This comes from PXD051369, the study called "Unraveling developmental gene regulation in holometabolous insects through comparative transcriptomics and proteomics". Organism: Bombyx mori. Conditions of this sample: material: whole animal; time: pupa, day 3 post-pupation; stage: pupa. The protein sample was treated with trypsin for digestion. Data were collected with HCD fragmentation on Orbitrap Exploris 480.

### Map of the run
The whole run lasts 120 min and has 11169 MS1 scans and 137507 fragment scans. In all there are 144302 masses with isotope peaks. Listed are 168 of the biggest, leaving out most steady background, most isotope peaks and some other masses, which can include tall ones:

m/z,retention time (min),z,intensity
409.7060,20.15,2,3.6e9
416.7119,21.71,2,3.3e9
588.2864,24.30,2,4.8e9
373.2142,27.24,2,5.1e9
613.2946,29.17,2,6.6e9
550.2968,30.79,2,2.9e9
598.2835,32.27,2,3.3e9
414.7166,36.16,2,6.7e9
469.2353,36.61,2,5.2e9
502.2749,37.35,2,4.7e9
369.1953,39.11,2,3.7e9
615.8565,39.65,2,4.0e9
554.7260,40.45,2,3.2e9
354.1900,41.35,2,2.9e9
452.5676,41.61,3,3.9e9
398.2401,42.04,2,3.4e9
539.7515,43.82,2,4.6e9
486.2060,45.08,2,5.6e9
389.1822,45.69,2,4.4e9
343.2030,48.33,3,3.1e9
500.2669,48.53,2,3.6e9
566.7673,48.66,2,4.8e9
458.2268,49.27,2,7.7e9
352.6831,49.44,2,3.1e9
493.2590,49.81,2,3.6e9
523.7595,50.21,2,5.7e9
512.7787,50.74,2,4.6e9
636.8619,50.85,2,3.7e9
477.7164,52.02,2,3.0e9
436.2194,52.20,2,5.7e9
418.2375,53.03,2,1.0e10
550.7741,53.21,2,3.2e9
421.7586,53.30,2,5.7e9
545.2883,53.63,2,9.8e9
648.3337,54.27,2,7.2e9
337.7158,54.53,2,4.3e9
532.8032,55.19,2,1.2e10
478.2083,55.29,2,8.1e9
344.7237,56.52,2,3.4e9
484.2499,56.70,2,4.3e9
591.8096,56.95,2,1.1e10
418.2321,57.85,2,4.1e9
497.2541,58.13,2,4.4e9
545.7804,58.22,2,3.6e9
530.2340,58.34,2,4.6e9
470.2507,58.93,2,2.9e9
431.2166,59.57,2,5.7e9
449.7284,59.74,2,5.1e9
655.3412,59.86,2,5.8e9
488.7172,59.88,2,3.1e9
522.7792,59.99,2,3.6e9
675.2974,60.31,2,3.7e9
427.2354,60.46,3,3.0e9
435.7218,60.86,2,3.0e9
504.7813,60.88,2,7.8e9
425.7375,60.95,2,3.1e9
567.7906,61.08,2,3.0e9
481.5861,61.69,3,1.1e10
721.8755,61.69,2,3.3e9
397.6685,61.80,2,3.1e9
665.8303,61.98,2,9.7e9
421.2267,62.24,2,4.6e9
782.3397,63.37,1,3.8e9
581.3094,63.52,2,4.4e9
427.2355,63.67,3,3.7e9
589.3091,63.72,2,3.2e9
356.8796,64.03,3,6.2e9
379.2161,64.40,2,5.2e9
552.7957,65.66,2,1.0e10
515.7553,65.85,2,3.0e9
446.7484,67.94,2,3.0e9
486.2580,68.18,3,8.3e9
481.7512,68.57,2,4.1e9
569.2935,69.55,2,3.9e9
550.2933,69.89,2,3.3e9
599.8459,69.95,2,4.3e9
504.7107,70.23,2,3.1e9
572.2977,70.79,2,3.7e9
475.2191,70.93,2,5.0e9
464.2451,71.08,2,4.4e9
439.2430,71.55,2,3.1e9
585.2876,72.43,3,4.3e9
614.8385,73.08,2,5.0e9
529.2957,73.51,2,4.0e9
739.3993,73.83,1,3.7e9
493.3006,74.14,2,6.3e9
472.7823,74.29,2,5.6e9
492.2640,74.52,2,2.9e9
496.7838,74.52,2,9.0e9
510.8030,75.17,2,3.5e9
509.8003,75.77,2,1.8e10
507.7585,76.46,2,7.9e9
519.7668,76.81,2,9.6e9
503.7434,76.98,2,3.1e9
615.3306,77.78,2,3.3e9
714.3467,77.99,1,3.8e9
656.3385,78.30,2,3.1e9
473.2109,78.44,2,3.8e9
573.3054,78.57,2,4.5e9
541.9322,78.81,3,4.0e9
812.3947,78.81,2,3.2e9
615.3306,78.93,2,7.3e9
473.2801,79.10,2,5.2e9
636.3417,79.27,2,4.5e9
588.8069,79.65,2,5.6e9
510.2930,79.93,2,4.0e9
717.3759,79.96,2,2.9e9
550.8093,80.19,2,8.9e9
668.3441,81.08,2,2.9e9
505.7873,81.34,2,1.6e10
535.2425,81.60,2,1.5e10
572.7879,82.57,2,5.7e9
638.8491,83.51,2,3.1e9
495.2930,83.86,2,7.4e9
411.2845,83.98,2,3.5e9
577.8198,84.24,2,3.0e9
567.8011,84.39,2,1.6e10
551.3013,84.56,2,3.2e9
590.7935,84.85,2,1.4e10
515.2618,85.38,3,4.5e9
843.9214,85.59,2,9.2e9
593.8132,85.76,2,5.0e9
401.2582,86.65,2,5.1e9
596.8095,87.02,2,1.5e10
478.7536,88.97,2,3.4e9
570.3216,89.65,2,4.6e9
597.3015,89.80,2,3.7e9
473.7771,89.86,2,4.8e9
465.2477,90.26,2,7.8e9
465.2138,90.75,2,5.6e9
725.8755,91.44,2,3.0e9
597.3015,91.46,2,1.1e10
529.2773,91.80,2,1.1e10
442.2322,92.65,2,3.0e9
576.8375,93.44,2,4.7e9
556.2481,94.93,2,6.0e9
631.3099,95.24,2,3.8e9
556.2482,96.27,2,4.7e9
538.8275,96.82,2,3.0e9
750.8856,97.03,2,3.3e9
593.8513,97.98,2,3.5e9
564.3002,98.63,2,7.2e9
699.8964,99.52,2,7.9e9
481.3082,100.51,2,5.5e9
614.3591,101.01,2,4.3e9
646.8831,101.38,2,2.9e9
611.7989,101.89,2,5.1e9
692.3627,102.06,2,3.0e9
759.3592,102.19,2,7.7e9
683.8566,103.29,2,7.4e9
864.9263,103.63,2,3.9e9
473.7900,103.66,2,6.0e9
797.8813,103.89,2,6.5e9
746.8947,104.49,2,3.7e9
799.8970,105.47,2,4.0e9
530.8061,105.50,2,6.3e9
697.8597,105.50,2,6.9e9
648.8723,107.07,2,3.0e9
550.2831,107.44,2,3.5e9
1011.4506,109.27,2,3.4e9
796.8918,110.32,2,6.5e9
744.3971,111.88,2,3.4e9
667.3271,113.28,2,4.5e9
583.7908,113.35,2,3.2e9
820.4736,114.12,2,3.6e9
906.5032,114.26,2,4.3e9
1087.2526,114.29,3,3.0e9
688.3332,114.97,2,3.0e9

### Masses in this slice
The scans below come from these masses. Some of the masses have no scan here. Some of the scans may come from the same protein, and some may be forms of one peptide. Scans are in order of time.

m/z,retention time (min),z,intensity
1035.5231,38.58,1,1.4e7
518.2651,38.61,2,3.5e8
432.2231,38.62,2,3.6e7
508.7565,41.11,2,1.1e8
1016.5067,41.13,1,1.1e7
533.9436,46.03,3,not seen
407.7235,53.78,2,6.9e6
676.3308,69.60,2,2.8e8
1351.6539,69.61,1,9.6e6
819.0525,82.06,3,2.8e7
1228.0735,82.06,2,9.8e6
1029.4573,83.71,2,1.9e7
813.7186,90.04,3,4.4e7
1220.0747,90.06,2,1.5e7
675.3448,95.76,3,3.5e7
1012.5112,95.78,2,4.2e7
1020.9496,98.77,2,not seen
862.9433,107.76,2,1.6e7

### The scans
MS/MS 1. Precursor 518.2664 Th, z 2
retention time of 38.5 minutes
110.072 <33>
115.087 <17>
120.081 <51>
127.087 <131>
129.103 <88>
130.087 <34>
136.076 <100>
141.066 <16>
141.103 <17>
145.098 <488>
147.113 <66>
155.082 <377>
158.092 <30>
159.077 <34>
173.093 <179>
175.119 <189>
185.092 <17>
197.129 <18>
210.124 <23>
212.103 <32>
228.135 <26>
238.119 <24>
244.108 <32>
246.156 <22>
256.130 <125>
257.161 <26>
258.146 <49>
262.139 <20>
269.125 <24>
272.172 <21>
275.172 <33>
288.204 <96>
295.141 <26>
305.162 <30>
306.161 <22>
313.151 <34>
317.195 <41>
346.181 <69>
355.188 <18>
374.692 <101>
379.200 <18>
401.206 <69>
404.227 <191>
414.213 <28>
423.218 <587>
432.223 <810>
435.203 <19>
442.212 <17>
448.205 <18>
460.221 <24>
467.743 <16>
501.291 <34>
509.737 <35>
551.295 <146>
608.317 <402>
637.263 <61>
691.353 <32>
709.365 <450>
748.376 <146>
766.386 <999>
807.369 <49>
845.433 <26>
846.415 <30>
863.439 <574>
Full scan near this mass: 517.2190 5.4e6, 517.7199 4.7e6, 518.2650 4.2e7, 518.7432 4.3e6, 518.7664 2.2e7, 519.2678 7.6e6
Leading candidate: TAPGTGFSAAR (firm, 99%)
Annotation: 120.081 -> immonium F, 141.066 -> int GT-H2O, 145.098 -> a2, 155.082 -> b2-H2O, 158.092 -> y1-NH3, 159.077 -> int GT, 173.093 -> b2, 175.119 -> y1, 238.119 -> int PGT-H2O, 246.156 -> y2, 256.130 -> int PGT, 313.151 -> int PGTG, 317.195 -> y3, 346.181 -> y7-H2O^2, 355.188 -> y7^2, 374.692 -> y8-H2O^2, 404.227 -> y4, 423.218 -> y9-H2O^2, 432.223 -> y9^2, 460.221 -> int PGTGF, 467.743 -> y10^2, 551.295 -> y5, 608.317 -> y6, 691.353 -> y7-H2O, 709.365 -> y7, 748.376 -> y8-H2O, 766.386 -> y8, 845.433 -> y9-H2O, 846.415 -> y9-NH3, 863.439 -> y9

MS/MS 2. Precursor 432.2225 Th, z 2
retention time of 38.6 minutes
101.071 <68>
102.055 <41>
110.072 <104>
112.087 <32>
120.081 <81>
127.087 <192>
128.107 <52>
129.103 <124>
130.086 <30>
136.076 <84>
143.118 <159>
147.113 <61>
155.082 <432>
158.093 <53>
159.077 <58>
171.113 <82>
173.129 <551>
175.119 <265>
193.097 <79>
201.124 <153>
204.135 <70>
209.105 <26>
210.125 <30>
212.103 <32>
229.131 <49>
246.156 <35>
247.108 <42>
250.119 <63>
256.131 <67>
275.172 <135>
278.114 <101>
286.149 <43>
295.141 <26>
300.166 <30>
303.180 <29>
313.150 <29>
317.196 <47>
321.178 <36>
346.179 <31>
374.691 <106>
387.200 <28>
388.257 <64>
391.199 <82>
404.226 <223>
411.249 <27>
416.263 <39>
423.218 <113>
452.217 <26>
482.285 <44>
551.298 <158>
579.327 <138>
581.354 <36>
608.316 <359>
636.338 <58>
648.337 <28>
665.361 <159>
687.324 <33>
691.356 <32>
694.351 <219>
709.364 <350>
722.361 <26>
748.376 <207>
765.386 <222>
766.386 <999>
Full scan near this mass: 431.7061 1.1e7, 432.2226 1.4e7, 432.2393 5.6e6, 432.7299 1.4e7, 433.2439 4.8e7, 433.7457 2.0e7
Relative to scan 1, the neutral mass is about 172.09 Da lighter. The two peak together, so the shorter may have broken off the longer in the ion source. Recurring here: scan 1's y1, y2, y3, y4, y5, y6, y7 and y8.
Leading candidate: PGTGFSAAR (firm, 99%)
Annotation: 112.087 -> immonium R-NH3, 120.081 -> immonium F, 127.087 -> a2, 155.082 -> b2, 158.093 -> y1-NH3, 159.077 -> int GT, 175.119 -> y1, 229.131 -> y2-NH3, 246.156 -> y2, 256.131 -> b3, 295.141 -> b4-H2O, 300.166 -> y3-NH3, 313.150 -> b4, 317.196 -> y3, 346.179 -> y7-H2O^2, 374.691 -> y8-H2O^2, 387.200 -> y4-NH3, 404.226 -> y4, 423.218 -> precursor-H2O^2, 551.298 -> y5, 608.316 -> y6, 691.356 -> y7-H2O, 709.364 -> y7, 748.376 -> y8-H2O, 766.386 -> y8

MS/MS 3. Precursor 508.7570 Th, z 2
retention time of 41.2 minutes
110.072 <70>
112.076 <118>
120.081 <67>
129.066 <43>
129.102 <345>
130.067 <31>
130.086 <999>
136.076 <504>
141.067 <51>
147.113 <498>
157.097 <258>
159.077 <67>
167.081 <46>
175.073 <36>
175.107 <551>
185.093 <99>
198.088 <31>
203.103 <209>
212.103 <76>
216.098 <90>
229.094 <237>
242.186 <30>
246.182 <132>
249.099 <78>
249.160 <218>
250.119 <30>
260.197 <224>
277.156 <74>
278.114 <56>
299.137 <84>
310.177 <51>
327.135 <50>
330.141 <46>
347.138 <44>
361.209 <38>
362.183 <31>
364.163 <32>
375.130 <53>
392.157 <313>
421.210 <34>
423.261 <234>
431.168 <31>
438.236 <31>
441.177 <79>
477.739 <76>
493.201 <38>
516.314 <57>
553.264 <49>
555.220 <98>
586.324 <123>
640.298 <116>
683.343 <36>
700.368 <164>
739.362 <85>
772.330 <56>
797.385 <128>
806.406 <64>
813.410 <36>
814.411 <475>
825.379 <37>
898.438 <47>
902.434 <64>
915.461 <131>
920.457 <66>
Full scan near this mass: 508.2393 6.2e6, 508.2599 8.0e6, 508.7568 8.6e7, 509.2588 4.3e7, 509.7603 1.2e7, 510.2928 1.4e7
Leading candidate: TTNNYYLK (firm, 99%)
Annotation: 129.102 -> y1-H2O, 130.086 -> y1-NH3, 136.076 -> immonium Y, 147.113 -> y1, 175.107 -> a2, 185.093 -> b2-H2O, 198.088 -> int TN-H2O, 203.103 -> b2, 216.098 -> int TN, 229.094 -> int NN, 242.186 -> y2-H2O, 249.160 -> int YL-CO, 250.119 -> int NY-CO, 260.197 -> y2, 277.156 -> int YL, 278.114 -> int NY, 299.137 -> b3-H2O, 327.135 -> int YY, 330.141 -> int TNN, 392.157 -> int NNY, 423.261 -> y3, 441.177 -> int NYY, 555.220 -> int NNYY, 586.324 -> y4, 683.343 -> y5-NH3, 700.368 -> y5, 797.385 -> y6-NH3, 814.411 -> y6, 898.438 -> y7-NH3, 915.461 -> y7

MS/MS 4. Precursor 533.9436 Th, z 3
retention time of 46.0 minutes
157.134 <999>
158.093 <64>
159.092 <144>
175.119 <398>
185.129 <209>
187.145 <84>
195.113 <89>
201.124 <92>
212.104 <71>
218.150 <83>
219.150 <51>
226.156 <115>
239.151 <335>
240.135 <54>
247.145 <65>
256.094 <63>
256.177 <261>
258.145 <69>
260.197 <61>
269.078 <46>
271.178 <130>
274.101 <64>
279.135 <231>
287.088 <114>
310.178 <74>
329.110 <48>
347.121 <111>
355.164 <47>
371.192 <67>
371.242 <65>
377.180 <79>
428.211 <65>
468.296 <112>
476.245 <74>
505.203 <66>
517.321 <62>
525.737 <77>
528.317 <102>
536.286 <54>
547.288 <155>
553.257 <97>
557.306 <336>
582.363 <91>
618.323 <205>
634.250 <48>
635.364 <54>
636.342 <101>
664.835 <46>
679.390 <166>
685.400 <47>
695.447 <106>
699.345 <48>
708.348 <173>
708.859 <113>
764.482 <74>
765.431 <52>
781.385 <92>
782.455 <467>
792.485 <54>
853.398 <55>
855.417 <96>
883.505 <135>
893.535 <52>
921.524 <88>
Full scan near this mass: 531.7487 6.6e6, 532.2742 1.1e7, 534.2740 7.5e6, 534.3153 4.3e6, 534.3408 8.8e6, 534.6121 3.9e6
Leading candidate: no peptide assigned

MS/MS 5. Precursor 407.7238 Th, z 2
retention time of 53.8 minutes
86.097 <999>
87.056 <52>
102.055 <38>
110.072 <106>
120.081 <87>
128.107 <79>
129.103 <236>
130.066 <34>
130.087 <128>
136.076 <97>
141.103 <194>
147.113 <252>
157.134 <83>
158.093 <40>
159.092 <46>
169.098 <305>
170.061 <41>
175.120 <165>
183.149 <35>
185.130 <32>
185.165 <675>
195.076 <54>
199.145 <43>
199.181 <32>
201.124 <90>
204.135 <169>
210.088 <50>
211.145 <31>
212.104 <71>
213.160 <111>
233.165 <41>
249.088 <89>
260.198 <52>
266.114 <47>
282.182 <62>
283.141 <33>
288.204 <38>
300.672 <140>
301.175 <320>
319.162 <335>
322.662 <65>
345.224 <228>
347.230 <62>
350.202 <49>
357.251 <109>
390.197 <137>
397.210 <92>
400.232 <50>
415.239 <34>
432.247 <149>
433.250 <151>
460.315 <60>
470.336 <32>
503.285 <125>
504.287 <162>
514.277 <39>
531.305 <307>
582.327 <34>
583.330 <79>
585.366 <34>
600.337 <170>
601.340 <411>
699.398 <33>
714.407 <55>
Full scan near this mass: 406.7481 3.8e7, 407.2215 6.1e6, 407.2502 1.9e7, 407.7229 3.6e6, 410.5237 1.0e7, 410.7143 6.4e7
Leading candidate: NPAWGLR isolated at M+1 (firm, 99%)
Annotation: 86.097 -> immonium L/I, 87.056 -> a1, 158.093 -> y1-NH3, 159.092 -> immonium W, 175.120 -> y1, 195.076 -> b2-NH3, 212.104 -> b2, 266.114 -> b3-NH3, 283.141 -> b3, 288.204 -> y2, 345.224 -> y3, 350.202 -> y6^2, 514.277 -> y4-NH3, 531.305 -> y4, 699.398 -> y6

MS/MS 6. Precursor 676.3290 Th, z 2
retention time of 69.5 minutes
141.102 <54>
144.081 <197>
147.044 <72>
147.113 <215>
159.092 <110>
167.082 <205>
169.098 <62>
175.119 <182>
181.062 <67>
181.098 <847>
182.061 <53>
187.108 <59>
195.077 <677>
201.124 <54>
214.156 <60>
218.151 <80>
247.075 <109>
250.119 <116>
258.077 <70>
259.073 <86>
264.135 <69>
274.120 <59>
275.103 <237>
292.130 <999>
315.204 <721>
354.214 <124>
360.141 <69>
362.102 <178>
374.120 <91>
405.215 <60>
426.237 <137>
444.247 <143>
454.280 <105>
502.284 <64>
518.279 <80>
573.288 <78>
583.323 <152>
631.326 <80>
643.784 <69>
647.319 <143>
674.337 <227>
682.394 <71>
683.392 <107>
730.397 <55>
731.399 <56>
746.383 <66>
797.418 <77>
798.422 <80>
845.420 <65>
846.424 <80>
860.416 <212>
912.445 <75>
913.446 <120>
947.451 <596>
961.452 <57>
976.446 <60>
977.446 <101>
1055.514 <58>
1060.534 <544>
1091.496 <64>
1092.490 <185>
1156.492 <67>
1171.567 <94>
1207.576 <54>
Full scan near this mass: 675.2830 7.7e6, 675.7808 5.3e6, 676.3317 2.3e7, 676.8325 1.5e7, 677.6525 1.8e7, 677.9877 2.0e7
Leading candidate: YQISWTEEPAK (firm, 99%)
Annotation: 141.102 -> int PA-CO, 147.113 -> y1, 159.092 -> immonium W, 169.098 -> int PA, 201.124 -> y2-NH3, 218.151 -> y2, 264.135 -> a2, 274.120 -> b2-H2O, 275.103 -> b2-NH3, 292.130 -> b2, 315.204 -> y3, 360.141 -> int TEE, 405.215 -> b3, 426.237 -> y4-H2O, 444.247 -> y4, 573.288 -> y5, 674.337 -> y6, 860.416 -> y7, 947.451 -> y8, 1060.534 -> y9, 1171.567 -> y10-NH3

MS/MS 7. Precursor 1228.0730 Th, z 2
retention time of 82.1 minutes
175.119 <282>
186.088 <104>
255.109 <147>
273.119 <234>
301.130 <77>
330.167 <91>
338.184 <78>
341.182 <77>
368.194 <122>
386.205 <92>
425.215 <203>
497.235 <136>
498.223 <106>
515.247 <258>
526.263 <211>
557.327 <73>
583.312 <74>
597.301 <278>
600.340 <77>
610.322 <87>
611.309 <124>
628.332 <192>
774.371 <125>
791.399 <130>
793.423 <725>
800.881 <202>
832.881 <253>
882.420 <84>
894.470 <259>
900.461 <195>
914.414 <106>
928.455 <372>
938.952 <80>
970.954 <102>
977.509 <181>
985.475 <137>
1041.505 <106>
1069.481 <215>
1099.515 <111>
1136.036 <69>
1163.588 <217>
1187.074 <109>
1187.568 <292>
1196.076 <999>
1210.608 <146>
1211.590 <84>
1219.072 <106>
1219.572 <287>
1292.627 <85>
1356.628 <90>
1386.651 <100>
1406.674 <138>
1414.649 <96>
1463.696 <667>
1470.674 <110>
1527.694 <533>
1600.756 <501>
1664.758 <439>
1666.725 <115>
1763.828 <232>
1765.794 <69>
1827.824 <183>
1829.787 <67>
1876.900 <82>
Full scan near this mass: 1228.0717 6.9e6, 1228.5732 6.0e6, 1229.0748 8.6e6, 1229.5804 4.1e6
Leading candidate: ANSLELYHGNEWM(+15.99)TPVATSYR (firm, 99%)
Annotation: 175.119 -> y1, 186.088 -> b2, 255.109 -> b3-H2O, 273.119 -> b3, 301.130 -> int YH, 330.167 -> int SLE, 338.184 -> y2, 368.194 -> b4-H2O, 386.205 -> b4, 425.215 -> y3, 497.235 -> b5-H2O, 498.223 -> b5-NH3, 515.247 -> b5, 526.263 -> y4, 597.301 -> y5, 600.340 -> a6, 610.322 -> b6-H2O, 611.309 -> b6-NH3, 628.332 -> b6, 774.371 -> b7-NH3, 791.399 -> b7, 793.423 -> y7, 800.881 -> y14-CH4SO^2, 832.881 -> y14^2, 894.470 -> y8, 900.461 -> a8, 914.414 -> y15^2, 928.455 -> b8, 938.952 -> y16-CH4SO^2, 970.954 -> y16^2, 977.509 -> y9-CH4SO, 985.475 -> b9, 1041.505 -> y9, 1099.515 -> b10, 1163.588 -> y10-CH4SO, 1196.076 -> precursor-CH4SO^2, 1219.072 -> precursor-H2O^2, 1219.572 -> precursor-NH3^2, 1292.627 -> y11-CH4SO, 1356.628 -> y11, 1386.651 -> a12, 1406.674 -> y12-CH4SO, 1414.649 -> b12, 1463.696 -> y13-CH4SO, 1470.674 -> y12, 1527.694 -> y13, 1600.756 -> y14-CH4SO, 1664.758 -> y14, 1763.828 -> y15-CH4SO, 1827.824 -> y15, 1876.900 -> y16-CH4SO

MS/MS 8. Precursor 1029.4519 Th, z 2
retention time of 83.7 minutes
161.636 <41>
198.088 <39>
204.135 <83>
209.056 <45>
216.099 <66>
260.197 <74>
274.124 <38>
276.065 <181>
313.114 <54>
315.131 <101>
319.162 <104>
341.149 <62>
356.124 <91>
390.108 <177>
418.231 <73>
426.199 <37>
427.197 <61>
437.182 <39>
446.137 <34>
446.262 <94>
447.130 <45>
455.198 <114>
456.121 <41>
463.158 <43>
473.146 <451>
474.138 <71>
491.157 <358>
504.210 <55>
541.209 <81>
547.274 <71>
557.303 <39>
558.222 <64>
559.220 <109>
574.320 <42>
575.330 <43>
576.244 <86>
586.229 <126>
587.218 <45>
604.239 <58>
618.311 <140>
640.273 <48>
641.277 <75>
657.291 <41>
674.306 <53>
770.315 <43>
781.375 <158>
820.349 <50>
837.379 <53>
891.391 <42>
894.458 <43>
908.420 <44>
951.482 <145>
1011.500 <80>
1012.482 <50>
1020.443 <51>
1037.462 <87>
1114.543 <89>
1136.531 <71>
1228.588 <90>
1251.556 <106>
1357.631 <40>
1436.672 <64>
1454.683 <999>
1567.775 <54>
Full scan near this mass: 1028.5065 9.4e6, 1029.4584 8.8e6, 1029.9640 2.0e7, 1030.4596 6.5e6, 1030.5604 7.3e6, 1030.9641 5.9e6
Leading candidate: C(+57.02)DNTLPENYGLYAEVDGK (good, 90%)
Annotation: 198.088 -> int NT-H2O, 204.135 -> y2, 216.099 -> int NT, 276.065 -> b2, 319.162 -> y3, 341.149 -> int PEN, 390.108 -> b3, 418.231 -> y4, 473.146 -> b4-H2O, 491.157 -> b4, 504.210 -> int PENY, 547.274 -> y5, 576.244 -> a5, 586.229 -> b5-H2O, 587.218 -> b5-NH3, 604.239 -> b5, 618.311 -> y6, 781.375 -> y7, 894.458 -> y8, 951.482 -> y9, 1114.543 -> y10, 1228.588 -> y11, 1357.631 -> y12, 1436.672 -> y13-H2O, 1454.683 -> y13, 1567.775 -> y14

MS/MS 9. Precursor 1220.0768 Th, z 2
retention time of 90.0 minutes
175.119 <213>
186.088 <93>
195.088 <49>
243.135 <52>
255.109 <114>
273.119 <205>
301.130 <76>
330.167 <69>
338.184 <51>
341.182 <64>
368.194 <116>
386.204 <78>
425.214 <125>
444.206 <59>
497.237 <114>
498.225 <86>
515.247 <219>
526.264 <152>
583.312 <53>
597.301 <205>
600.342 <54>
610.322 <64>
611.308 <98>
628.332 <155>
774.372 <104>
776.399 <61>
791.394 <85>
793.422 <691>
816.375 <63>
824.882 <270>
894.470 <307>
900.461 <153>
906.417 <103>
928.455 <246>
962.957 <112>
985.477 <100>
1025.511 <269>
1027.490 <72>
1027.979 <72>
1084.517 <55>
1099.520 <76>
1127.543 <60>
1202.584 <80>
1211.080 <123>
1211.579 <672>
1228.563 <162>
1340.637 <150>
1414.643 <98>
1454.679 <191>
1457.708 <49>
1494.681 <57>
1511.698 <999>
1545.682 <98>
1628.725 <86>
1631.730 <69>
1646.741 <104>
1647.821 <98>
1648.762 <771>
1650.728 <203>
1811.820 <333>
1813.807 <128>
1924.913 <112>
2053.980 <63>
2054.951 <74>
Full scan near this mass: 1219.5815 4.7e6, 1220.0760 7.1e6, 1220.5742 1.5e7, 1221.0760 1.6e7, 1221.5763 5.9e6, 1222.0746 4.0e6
Compared with scan 7, this peptide measures about 15.99 Da lighter. The peaks in common include scan 7's b12, y1, y2, y3, y4, y5, y7 and y8. Shifted by that mass: that scan's y9 to 1025.511, y11 to 1340.637, y12 to 1454.679, y13 to 1511.698, y14 to 1648.762.
Leading candidate: ANSLELYHGNEWMTPVATSYR (firm, 99%)
Annotation: 175.119 -> y1, 186.088 -> b2, 195.088 -> int HG, 243.135 -> int LE, 255.109 -> b3-H2O, 273.119 -> b3, 301.130 -> int YH, 330.167 -> int SLE, 338.184 -> y2, 368.194 -> b4-H2O, 386.204 -> b4, 425.214 -> y3, 497.237 -> b5-H2O, 498.225 -> b5-NH3, 515.247 -> b5, 526.264 -> y4, 597.301 -> y5, 610.322 -> b6-H2O, 611.308 -> b6-NH3, 628.332 -> b6, 774.372 -> b7-NH3, 776.399 -> y7-NH3, 791.394 -> b7, 793.422 -> y7, 816.375 -> y14-NH3^2, 824.882 -> y14^2, 894.470 -> y8, 900.461 -> a8, 906.417 -> y15^2, 928.455 -> b8, 962.957 -> y16^2, 985.477 -> b9, 1025.511 -> y9, 1099.520 -> b10, 1127.543 -> y19^2, 1211.080 -> precursor-H2O^2, 1228.563 -> b11, 1340.637 -> y11, 1414.643 -> b12, 1454.679 -> y12, 1494.681 -> y13-NH3, 1511.698 -> y13, 1545.682 -> b13, 1628.725 -> b14-H2O, 1631.730 -> y14-NH3, 1646.741 -> b14, 1648.762 -> y14, 1811.820 -> y15, 1924.913 -> y16

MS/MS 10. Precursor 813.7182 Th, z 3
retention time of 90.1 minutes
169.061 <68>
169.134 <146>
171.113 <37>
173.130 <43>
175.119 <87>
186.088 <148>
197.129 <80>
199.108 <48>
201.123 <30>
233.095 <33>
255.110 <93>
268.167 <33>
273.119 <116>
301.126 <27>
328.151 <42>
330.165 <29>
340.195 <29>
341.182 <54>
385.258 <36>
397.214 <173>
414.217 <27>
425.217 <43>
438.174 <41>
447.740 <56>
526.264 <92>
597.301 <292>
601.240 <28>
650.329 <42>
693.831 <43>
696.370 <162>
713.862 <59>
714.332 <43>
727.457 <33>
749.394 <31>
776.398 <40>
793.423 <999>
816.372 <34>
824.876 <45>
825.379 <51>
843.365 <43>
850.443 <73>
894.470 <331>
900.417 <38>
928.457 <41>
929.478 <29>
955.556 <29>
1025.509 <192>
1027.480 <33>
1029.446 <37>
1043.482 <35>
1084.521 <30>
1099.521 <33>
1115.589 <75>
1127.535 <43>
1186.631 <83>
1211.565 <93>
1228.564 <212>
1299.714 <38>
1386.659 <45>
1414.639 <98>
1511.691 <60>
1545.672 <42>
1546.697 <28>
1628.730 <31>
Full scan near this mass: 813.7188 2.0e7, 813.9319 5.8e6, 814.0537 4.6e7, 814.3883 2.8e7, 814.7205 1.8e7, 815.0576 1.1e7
The same neutral mass as scan 9, at another charge and at about the same time. Shared peaks include scan 9's y4, y5, y7, y8, y9, y13, y14^2 and y19^2.
Leading candidate: ANSLELYHGNEWMTPVATSYR (firm, 99%)
Annotation: 169.061 -> b2-NH3, 169.134 -> int PV-CO, 171.113 -> int VA, 173.130 -> int SL-CO, 175.119 -> y1, 186.088 -> b2, 197.129 -> int PV, 201.123 -> int SL, 233.095 -> int MT, 255.110 -> b3-H2O, 268.167 -> int PVA, 273.119 -> b3, 330.165 -> int SLE, 397.214 -> y7^2, 414.217 -> int LYH, 425.217 -> y3, 438.174 -> int HGNE, 447.740 -> y8^2, 526.264 -> y4, 597.301 -> y5, 696.370 -> y6, 776.398 -> y7-NH3, 793.423 -> y7, 816.372 -> y14-NH3^2, 824.876 -> y14^2, 825.379 -> y14^2 13C, 894.470 -> y8, 928.457 -> b8, 1025.509 -> y9, 1027.480 -> y17^2, 1099.521 -> b10, 1127.535 -> y19^2, 1228.564 -> b11, 1414.639 -> b12, 1511.691 -> y13, 1545.672 -> b13, 1628.730 -> b14-H2O
Further peaks fit a co-eluting peptide: TPELAC(+57.02)EVTLQPLR, charge 2, m/z 813.93; its peaks: 199.108 -> b2, 328.151 -> b3, 385.258 -> y3, 900.417 -> b8, 955.556 -> y8, 1115.589 -> y9, 1186.631 -> y10, 1299.714 -> y11

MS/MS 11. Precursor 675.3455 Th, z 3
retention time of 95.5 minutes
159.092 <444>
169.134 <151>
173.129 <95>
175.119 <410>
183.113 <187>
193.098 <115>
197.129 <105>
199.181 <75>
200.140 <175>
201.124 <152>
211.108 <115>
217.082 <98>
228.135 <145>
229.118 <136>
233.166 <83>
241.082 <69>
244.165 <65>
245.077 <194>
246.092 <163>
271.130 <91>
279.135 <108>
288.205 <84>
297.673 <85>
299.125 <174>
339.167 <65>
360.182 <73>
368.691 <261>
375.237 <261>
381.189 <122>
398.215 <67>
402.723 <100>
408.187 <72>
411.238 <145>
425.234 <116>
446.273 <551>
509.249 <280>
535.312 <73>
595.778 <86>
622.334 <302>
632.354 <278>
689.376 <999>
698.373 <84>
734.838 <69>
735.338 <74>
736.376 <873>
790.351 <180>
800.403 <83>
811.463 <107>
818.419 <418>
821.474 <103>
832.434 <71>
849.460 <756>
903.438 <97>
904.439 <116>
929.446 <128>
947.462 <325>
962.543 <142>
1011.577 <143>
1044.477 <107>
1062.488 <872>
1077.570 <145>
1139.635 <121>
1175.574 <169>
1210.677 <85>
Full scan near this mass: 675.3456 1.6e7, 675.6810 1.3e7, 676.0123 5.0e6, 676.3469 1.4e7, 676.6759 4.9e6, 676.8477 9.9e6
Leading candidate: SGVHQINILDEEGWASLR (firm, 99%)
Annotation: 159.092 -> immonium W, 173.129 -> int SL-CO, 175.119 -> y1, 183.113 -> int SL-H2O, 200.140 -> int IN-CO, 201.124 -> int SL, 217.082 -> int DE-CO, 228.135 -> int IN, 229.118 -> int LD, 245.077 -> int DE, 288.205 -> y2, 360.182 -> b7-NH3^2, 368.691 -> b7^2, 375.237 -> y3, 381.189 -> b4, 425.234 -> b8^2, 446.273 -> y4, 509.249 -> b5, 622.334 -> b6, 632.354 -> y5, 689.376 -> y6, 736.376 -> b7, 800.403 -> y7-H2O, 818.419 -> y7, 832.434 -> b8-NH3, 849.460 -> b8, 929.446 -> y8-H2O, 947.462 -> y8, 962.543 -> b9, 1044.477 -> y9-H2O, 1062.488 -> y9, 1077.570 -> b10, 1175.574 -> y10

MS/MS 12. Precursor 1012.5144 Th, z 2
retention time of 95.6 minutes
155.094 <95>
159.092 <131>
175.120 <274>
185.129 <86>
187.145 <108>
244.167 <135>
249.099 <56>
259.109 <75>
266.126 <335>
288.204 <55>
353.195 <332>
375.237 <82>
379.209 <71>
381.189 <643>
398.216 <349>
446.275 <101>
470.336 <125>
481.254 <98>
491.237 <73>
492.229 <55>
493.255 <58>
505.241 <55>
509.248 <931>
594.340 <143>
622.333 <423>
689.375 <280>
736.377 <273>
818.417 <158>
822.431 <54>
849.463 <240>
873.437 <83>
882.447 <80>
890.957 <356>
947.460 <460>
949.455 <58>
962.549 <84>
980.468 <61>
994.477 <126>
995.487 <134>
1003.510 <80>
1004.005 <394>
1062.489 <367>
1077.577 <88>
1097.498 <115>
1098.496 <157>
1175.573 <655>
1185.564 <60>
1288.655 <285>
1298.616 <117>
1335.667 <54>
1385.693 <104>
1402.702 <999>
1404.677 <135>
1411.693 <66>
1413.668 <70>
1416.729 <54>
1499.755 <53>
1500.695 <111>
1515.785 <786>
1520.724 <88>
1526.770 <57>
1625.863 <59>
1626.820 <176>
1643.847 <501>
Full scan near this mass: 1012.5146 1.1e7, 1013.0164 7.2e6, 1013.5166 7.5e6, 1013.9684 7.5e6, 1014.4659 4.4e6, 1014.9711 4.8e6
Same neutral mass as scan 11, in a different charge state and at about the same time. Shared peaks include scan 11's y2, y3, y4, y6, y7, y8, y9 and y10.
Leading candidate: SGVHQINILDEEGWASLR (firm, 99%)
Annotation: 159.092 -> immonium W, 175.120 -> y1, 266.126 -> int HQ, 288.204 -> y2, 353.195 -> a4, 375.237 -> y3, 379.209 -> int HQI, 381.189 -> b4, 446.275 -> y4, 481.254 -> a5, 491.237 -> b5-H2O, 493.255 -> int HQIN, 509.248 -> b5, 594.340 -> a6, 622.333 -> b6, 689.375 -> y6, 736.377 -> b7, 818.417 -> y7, 822.431 -> y14^2, 849.463 -> b8, 882.447 -> y15-NH3^2, 890.957 -> y15^2, 947.460 -> y8, 962.549 -> b9, 1003.510 -> precursor-H2O^2, 1004.005 -> precursor-NH3^2, 1062.489 -> y9, 1077.577 -> b10, 1175.573 -> y10, 1288.655 -> y11, 1335.667 -> b12, 1402.702 -> y12, 1515.785 -> y13, 1626.820 -> y14-NH3, 1643.847 -> y14

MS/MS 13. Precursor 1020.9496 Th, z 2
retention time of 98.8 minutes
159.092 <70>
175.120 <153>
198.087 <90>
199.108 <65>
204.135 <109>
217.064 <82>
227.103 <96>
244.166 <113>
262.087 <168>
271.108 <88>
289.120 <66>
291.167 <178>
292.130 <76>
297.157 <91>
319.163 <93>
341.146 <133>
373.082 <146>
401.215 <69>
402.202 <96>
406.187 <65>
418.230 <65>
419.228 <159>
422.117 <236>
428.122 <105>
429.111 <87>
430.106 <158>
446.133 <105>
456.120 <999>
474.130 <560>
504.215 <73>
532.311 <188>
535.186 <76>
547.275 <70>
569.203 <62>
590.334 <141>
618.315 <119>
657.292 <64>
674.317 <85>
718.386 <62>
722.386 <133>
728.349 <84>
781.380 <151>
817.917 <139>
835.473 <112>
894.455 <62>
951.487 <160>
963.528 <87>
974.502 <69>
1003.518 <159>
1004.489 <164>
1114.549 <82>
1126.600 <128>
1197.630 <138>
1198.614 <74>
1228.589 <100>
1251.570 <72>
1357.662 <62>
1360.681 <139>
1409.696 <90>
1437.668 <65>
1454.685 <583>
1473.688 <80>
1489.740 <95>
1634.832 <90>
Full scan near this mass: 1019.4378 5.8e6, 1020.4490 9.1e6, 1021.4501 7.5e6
Against scan 8, the neutral mass is about 17.00 Da lighter. The peaks in common include scan 8's y5, y6, y7, y8, y9, y10, y11 and y13.
Leading candidate: C(+39.99)DNTLPENYGLYAEVDGK (fair, 70%)
Annotation: 204.135 -> y2, 319.163 -> y3, 341.146 -> int PEN, 373.082 -> b3, 418.230 -> y4, 446.133 -> a4, 456.120 -> b4-H2O, 474.130 -> b4, 547.275 -> y5, 569.203 -> b5-H2O, 618.315 -> y6, 674.317 -> int PENYGL, 781.380 -> y7, 894.455 -> y8, 951.487 -> y9, 1114.549 -> y10, 1228.589 -> y11, 1437.668 -> y13-NH3, 1454.685 -> y13

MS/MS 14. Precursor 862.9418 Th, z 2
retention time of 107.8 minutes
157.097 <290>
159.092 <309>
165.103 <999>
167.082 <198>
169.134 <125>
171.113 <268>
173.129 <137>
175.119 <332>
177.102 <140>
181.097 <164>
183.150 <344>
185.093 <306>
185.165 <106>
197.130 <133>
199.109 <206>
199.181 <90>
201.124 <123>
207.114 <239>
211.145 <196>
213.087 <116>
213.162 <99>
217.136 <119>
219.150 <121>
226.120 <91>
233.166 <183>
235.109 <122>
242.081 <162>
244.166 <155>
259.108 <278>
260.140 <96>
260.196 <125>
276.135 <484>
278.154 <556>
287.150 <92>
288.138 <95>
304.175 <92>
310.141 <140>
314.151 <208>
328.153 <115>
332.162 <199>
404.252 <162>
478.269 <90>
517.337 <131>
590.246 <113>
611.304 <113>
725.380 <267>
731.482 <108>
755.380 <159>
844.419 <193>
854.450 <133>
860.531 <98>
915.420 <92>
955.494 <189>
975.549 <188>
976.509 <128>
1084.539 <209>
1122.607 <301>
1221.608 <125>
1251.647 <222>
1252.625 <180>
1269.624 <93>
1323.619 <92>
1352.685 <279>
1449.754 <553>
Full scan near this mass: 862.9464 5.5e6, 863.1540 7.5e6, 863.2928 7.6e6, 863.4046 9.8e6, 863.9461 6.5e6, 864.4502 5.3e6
Leading candidate: FQPTEFDETLLGSIK (firm, 99%)
Annotation: 259.108 -> b2-NH3, 260.196 -> y2, 276.135 -> b2, 310.141 -> int PTE-H2O, 328.153 -> int PTE, 404.252 -> y4, 517.337 -> y5, 590.246 -> int PTEFD, 725.380 -> y13^2, 1122.607 -> y10, 1251.647 -> y11, 1449.754 -> y13

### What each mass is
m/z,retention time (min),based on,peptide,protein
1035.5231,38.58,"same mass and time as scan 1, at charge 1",TAPGTGFSAAR,Lysosome-associated membrane glycoprotein 5 (A0A8R2QUK7)
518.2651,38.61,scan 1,TAPGTGFSAAR,Lysosome-associated membrane glycoprotein 5 (A0A8R2QUK7)
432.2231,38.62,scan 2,PGTGFSAAR,Lysosome-associated membrane glycoprotein 5 (A0A8R2QUK7)
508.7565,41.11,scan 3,TTNNYYLK,Lysosome-associated membrane glycoprotein 5 (A0A8R2QUK7)
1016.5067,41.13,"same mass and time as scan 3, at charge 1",TTNNYYLK,Lysosome-associated membrane glycoprotein 5 (A0A8R2QUK7)
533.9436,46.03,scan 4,unknown,-
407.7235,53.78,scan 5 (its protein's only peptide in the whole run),NPAWGLR isolated at M+1,Methyltransferase-like 26 (A0A8R1WMK5) (rests on one peptide)
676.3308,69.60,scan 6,YQISWTEEPAK,Translocon-associated protein subunit delta (A0A8R2ALC6)
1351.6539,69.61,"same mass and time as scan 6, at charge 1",YQISWTEEPAK,Translocon-associated protein subunit delta (A0A8R2ALC6)
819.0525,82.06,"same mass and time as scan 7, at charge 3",ANSLELYHGNEWM(+15.99)TPVATSYR,Lysosome-associated membrane glycoprotein 5 (A0A8R2QUK7)
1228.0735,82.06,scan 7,ANSLELYHGNEWM(+15.99)TPVATSYR,Lysosome-associated membrane glycoprotein 5 (A0A8R2QUK7)
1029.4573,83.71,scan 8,C(+57.02)DNTLPENYGLYAEVDGK,Translocon-associated protein subunit delta (A0A8R2ALC6)
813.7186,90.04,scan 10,ANSLELYHGNEWMTPVATSYR,Lysosome-associated membrane glycoprotein 5 (A0A8R2QUK7)
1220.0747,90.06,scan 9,ANSLELYHGNEWMTPVATSYR,Lysosome-associated membrane glycoprotein 5 (A0A8R2QUK7)
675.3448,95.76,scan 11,SGVHQINILDEEGWASLR,Translocon-associated protein subunit delta (A0A8R2ALC6)
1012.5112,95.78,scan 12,SGVHQINILDEEGWASLR,Translocon-associated protein subunit delta (A0A8R2ALC6)
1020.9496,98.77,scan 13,C(+39.99)DNTLPENYGLYAEVDGK (uncertain),"Translocon-associated protein subunit delta (A0A8R2ALC6), if the peptide is right"
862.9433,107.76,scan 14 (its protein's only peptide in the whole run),FQPTEFDETLLGSIK,Methyltransferase-like 26 (A0A8R1WMK5) (rests on one peptide)

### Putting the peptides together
- Scans 1, 2, 3, 7, 9 and 10: 4 peptides of Lysosome-associated membrane glycoprotein 5 (A0A8R2QUK7). These scans cover residues 219-226, 243-263 and 294-304 of its 349 residues.
- Scans 5 and 14: 2 peptides of Methyltransferase-like 26 (A0A8R1WMK5). These scans cover residues 77-91 and 186-192 of its 226 residues.
- Scans 6, 8, 11 and 12: 3 peptides of Translocon-associated protein subunit delta (A0A8R2ALC6). These scans cover residues 54-71, 83-93 and 96-113 of its 169 residues. Scan 13 may belong here too.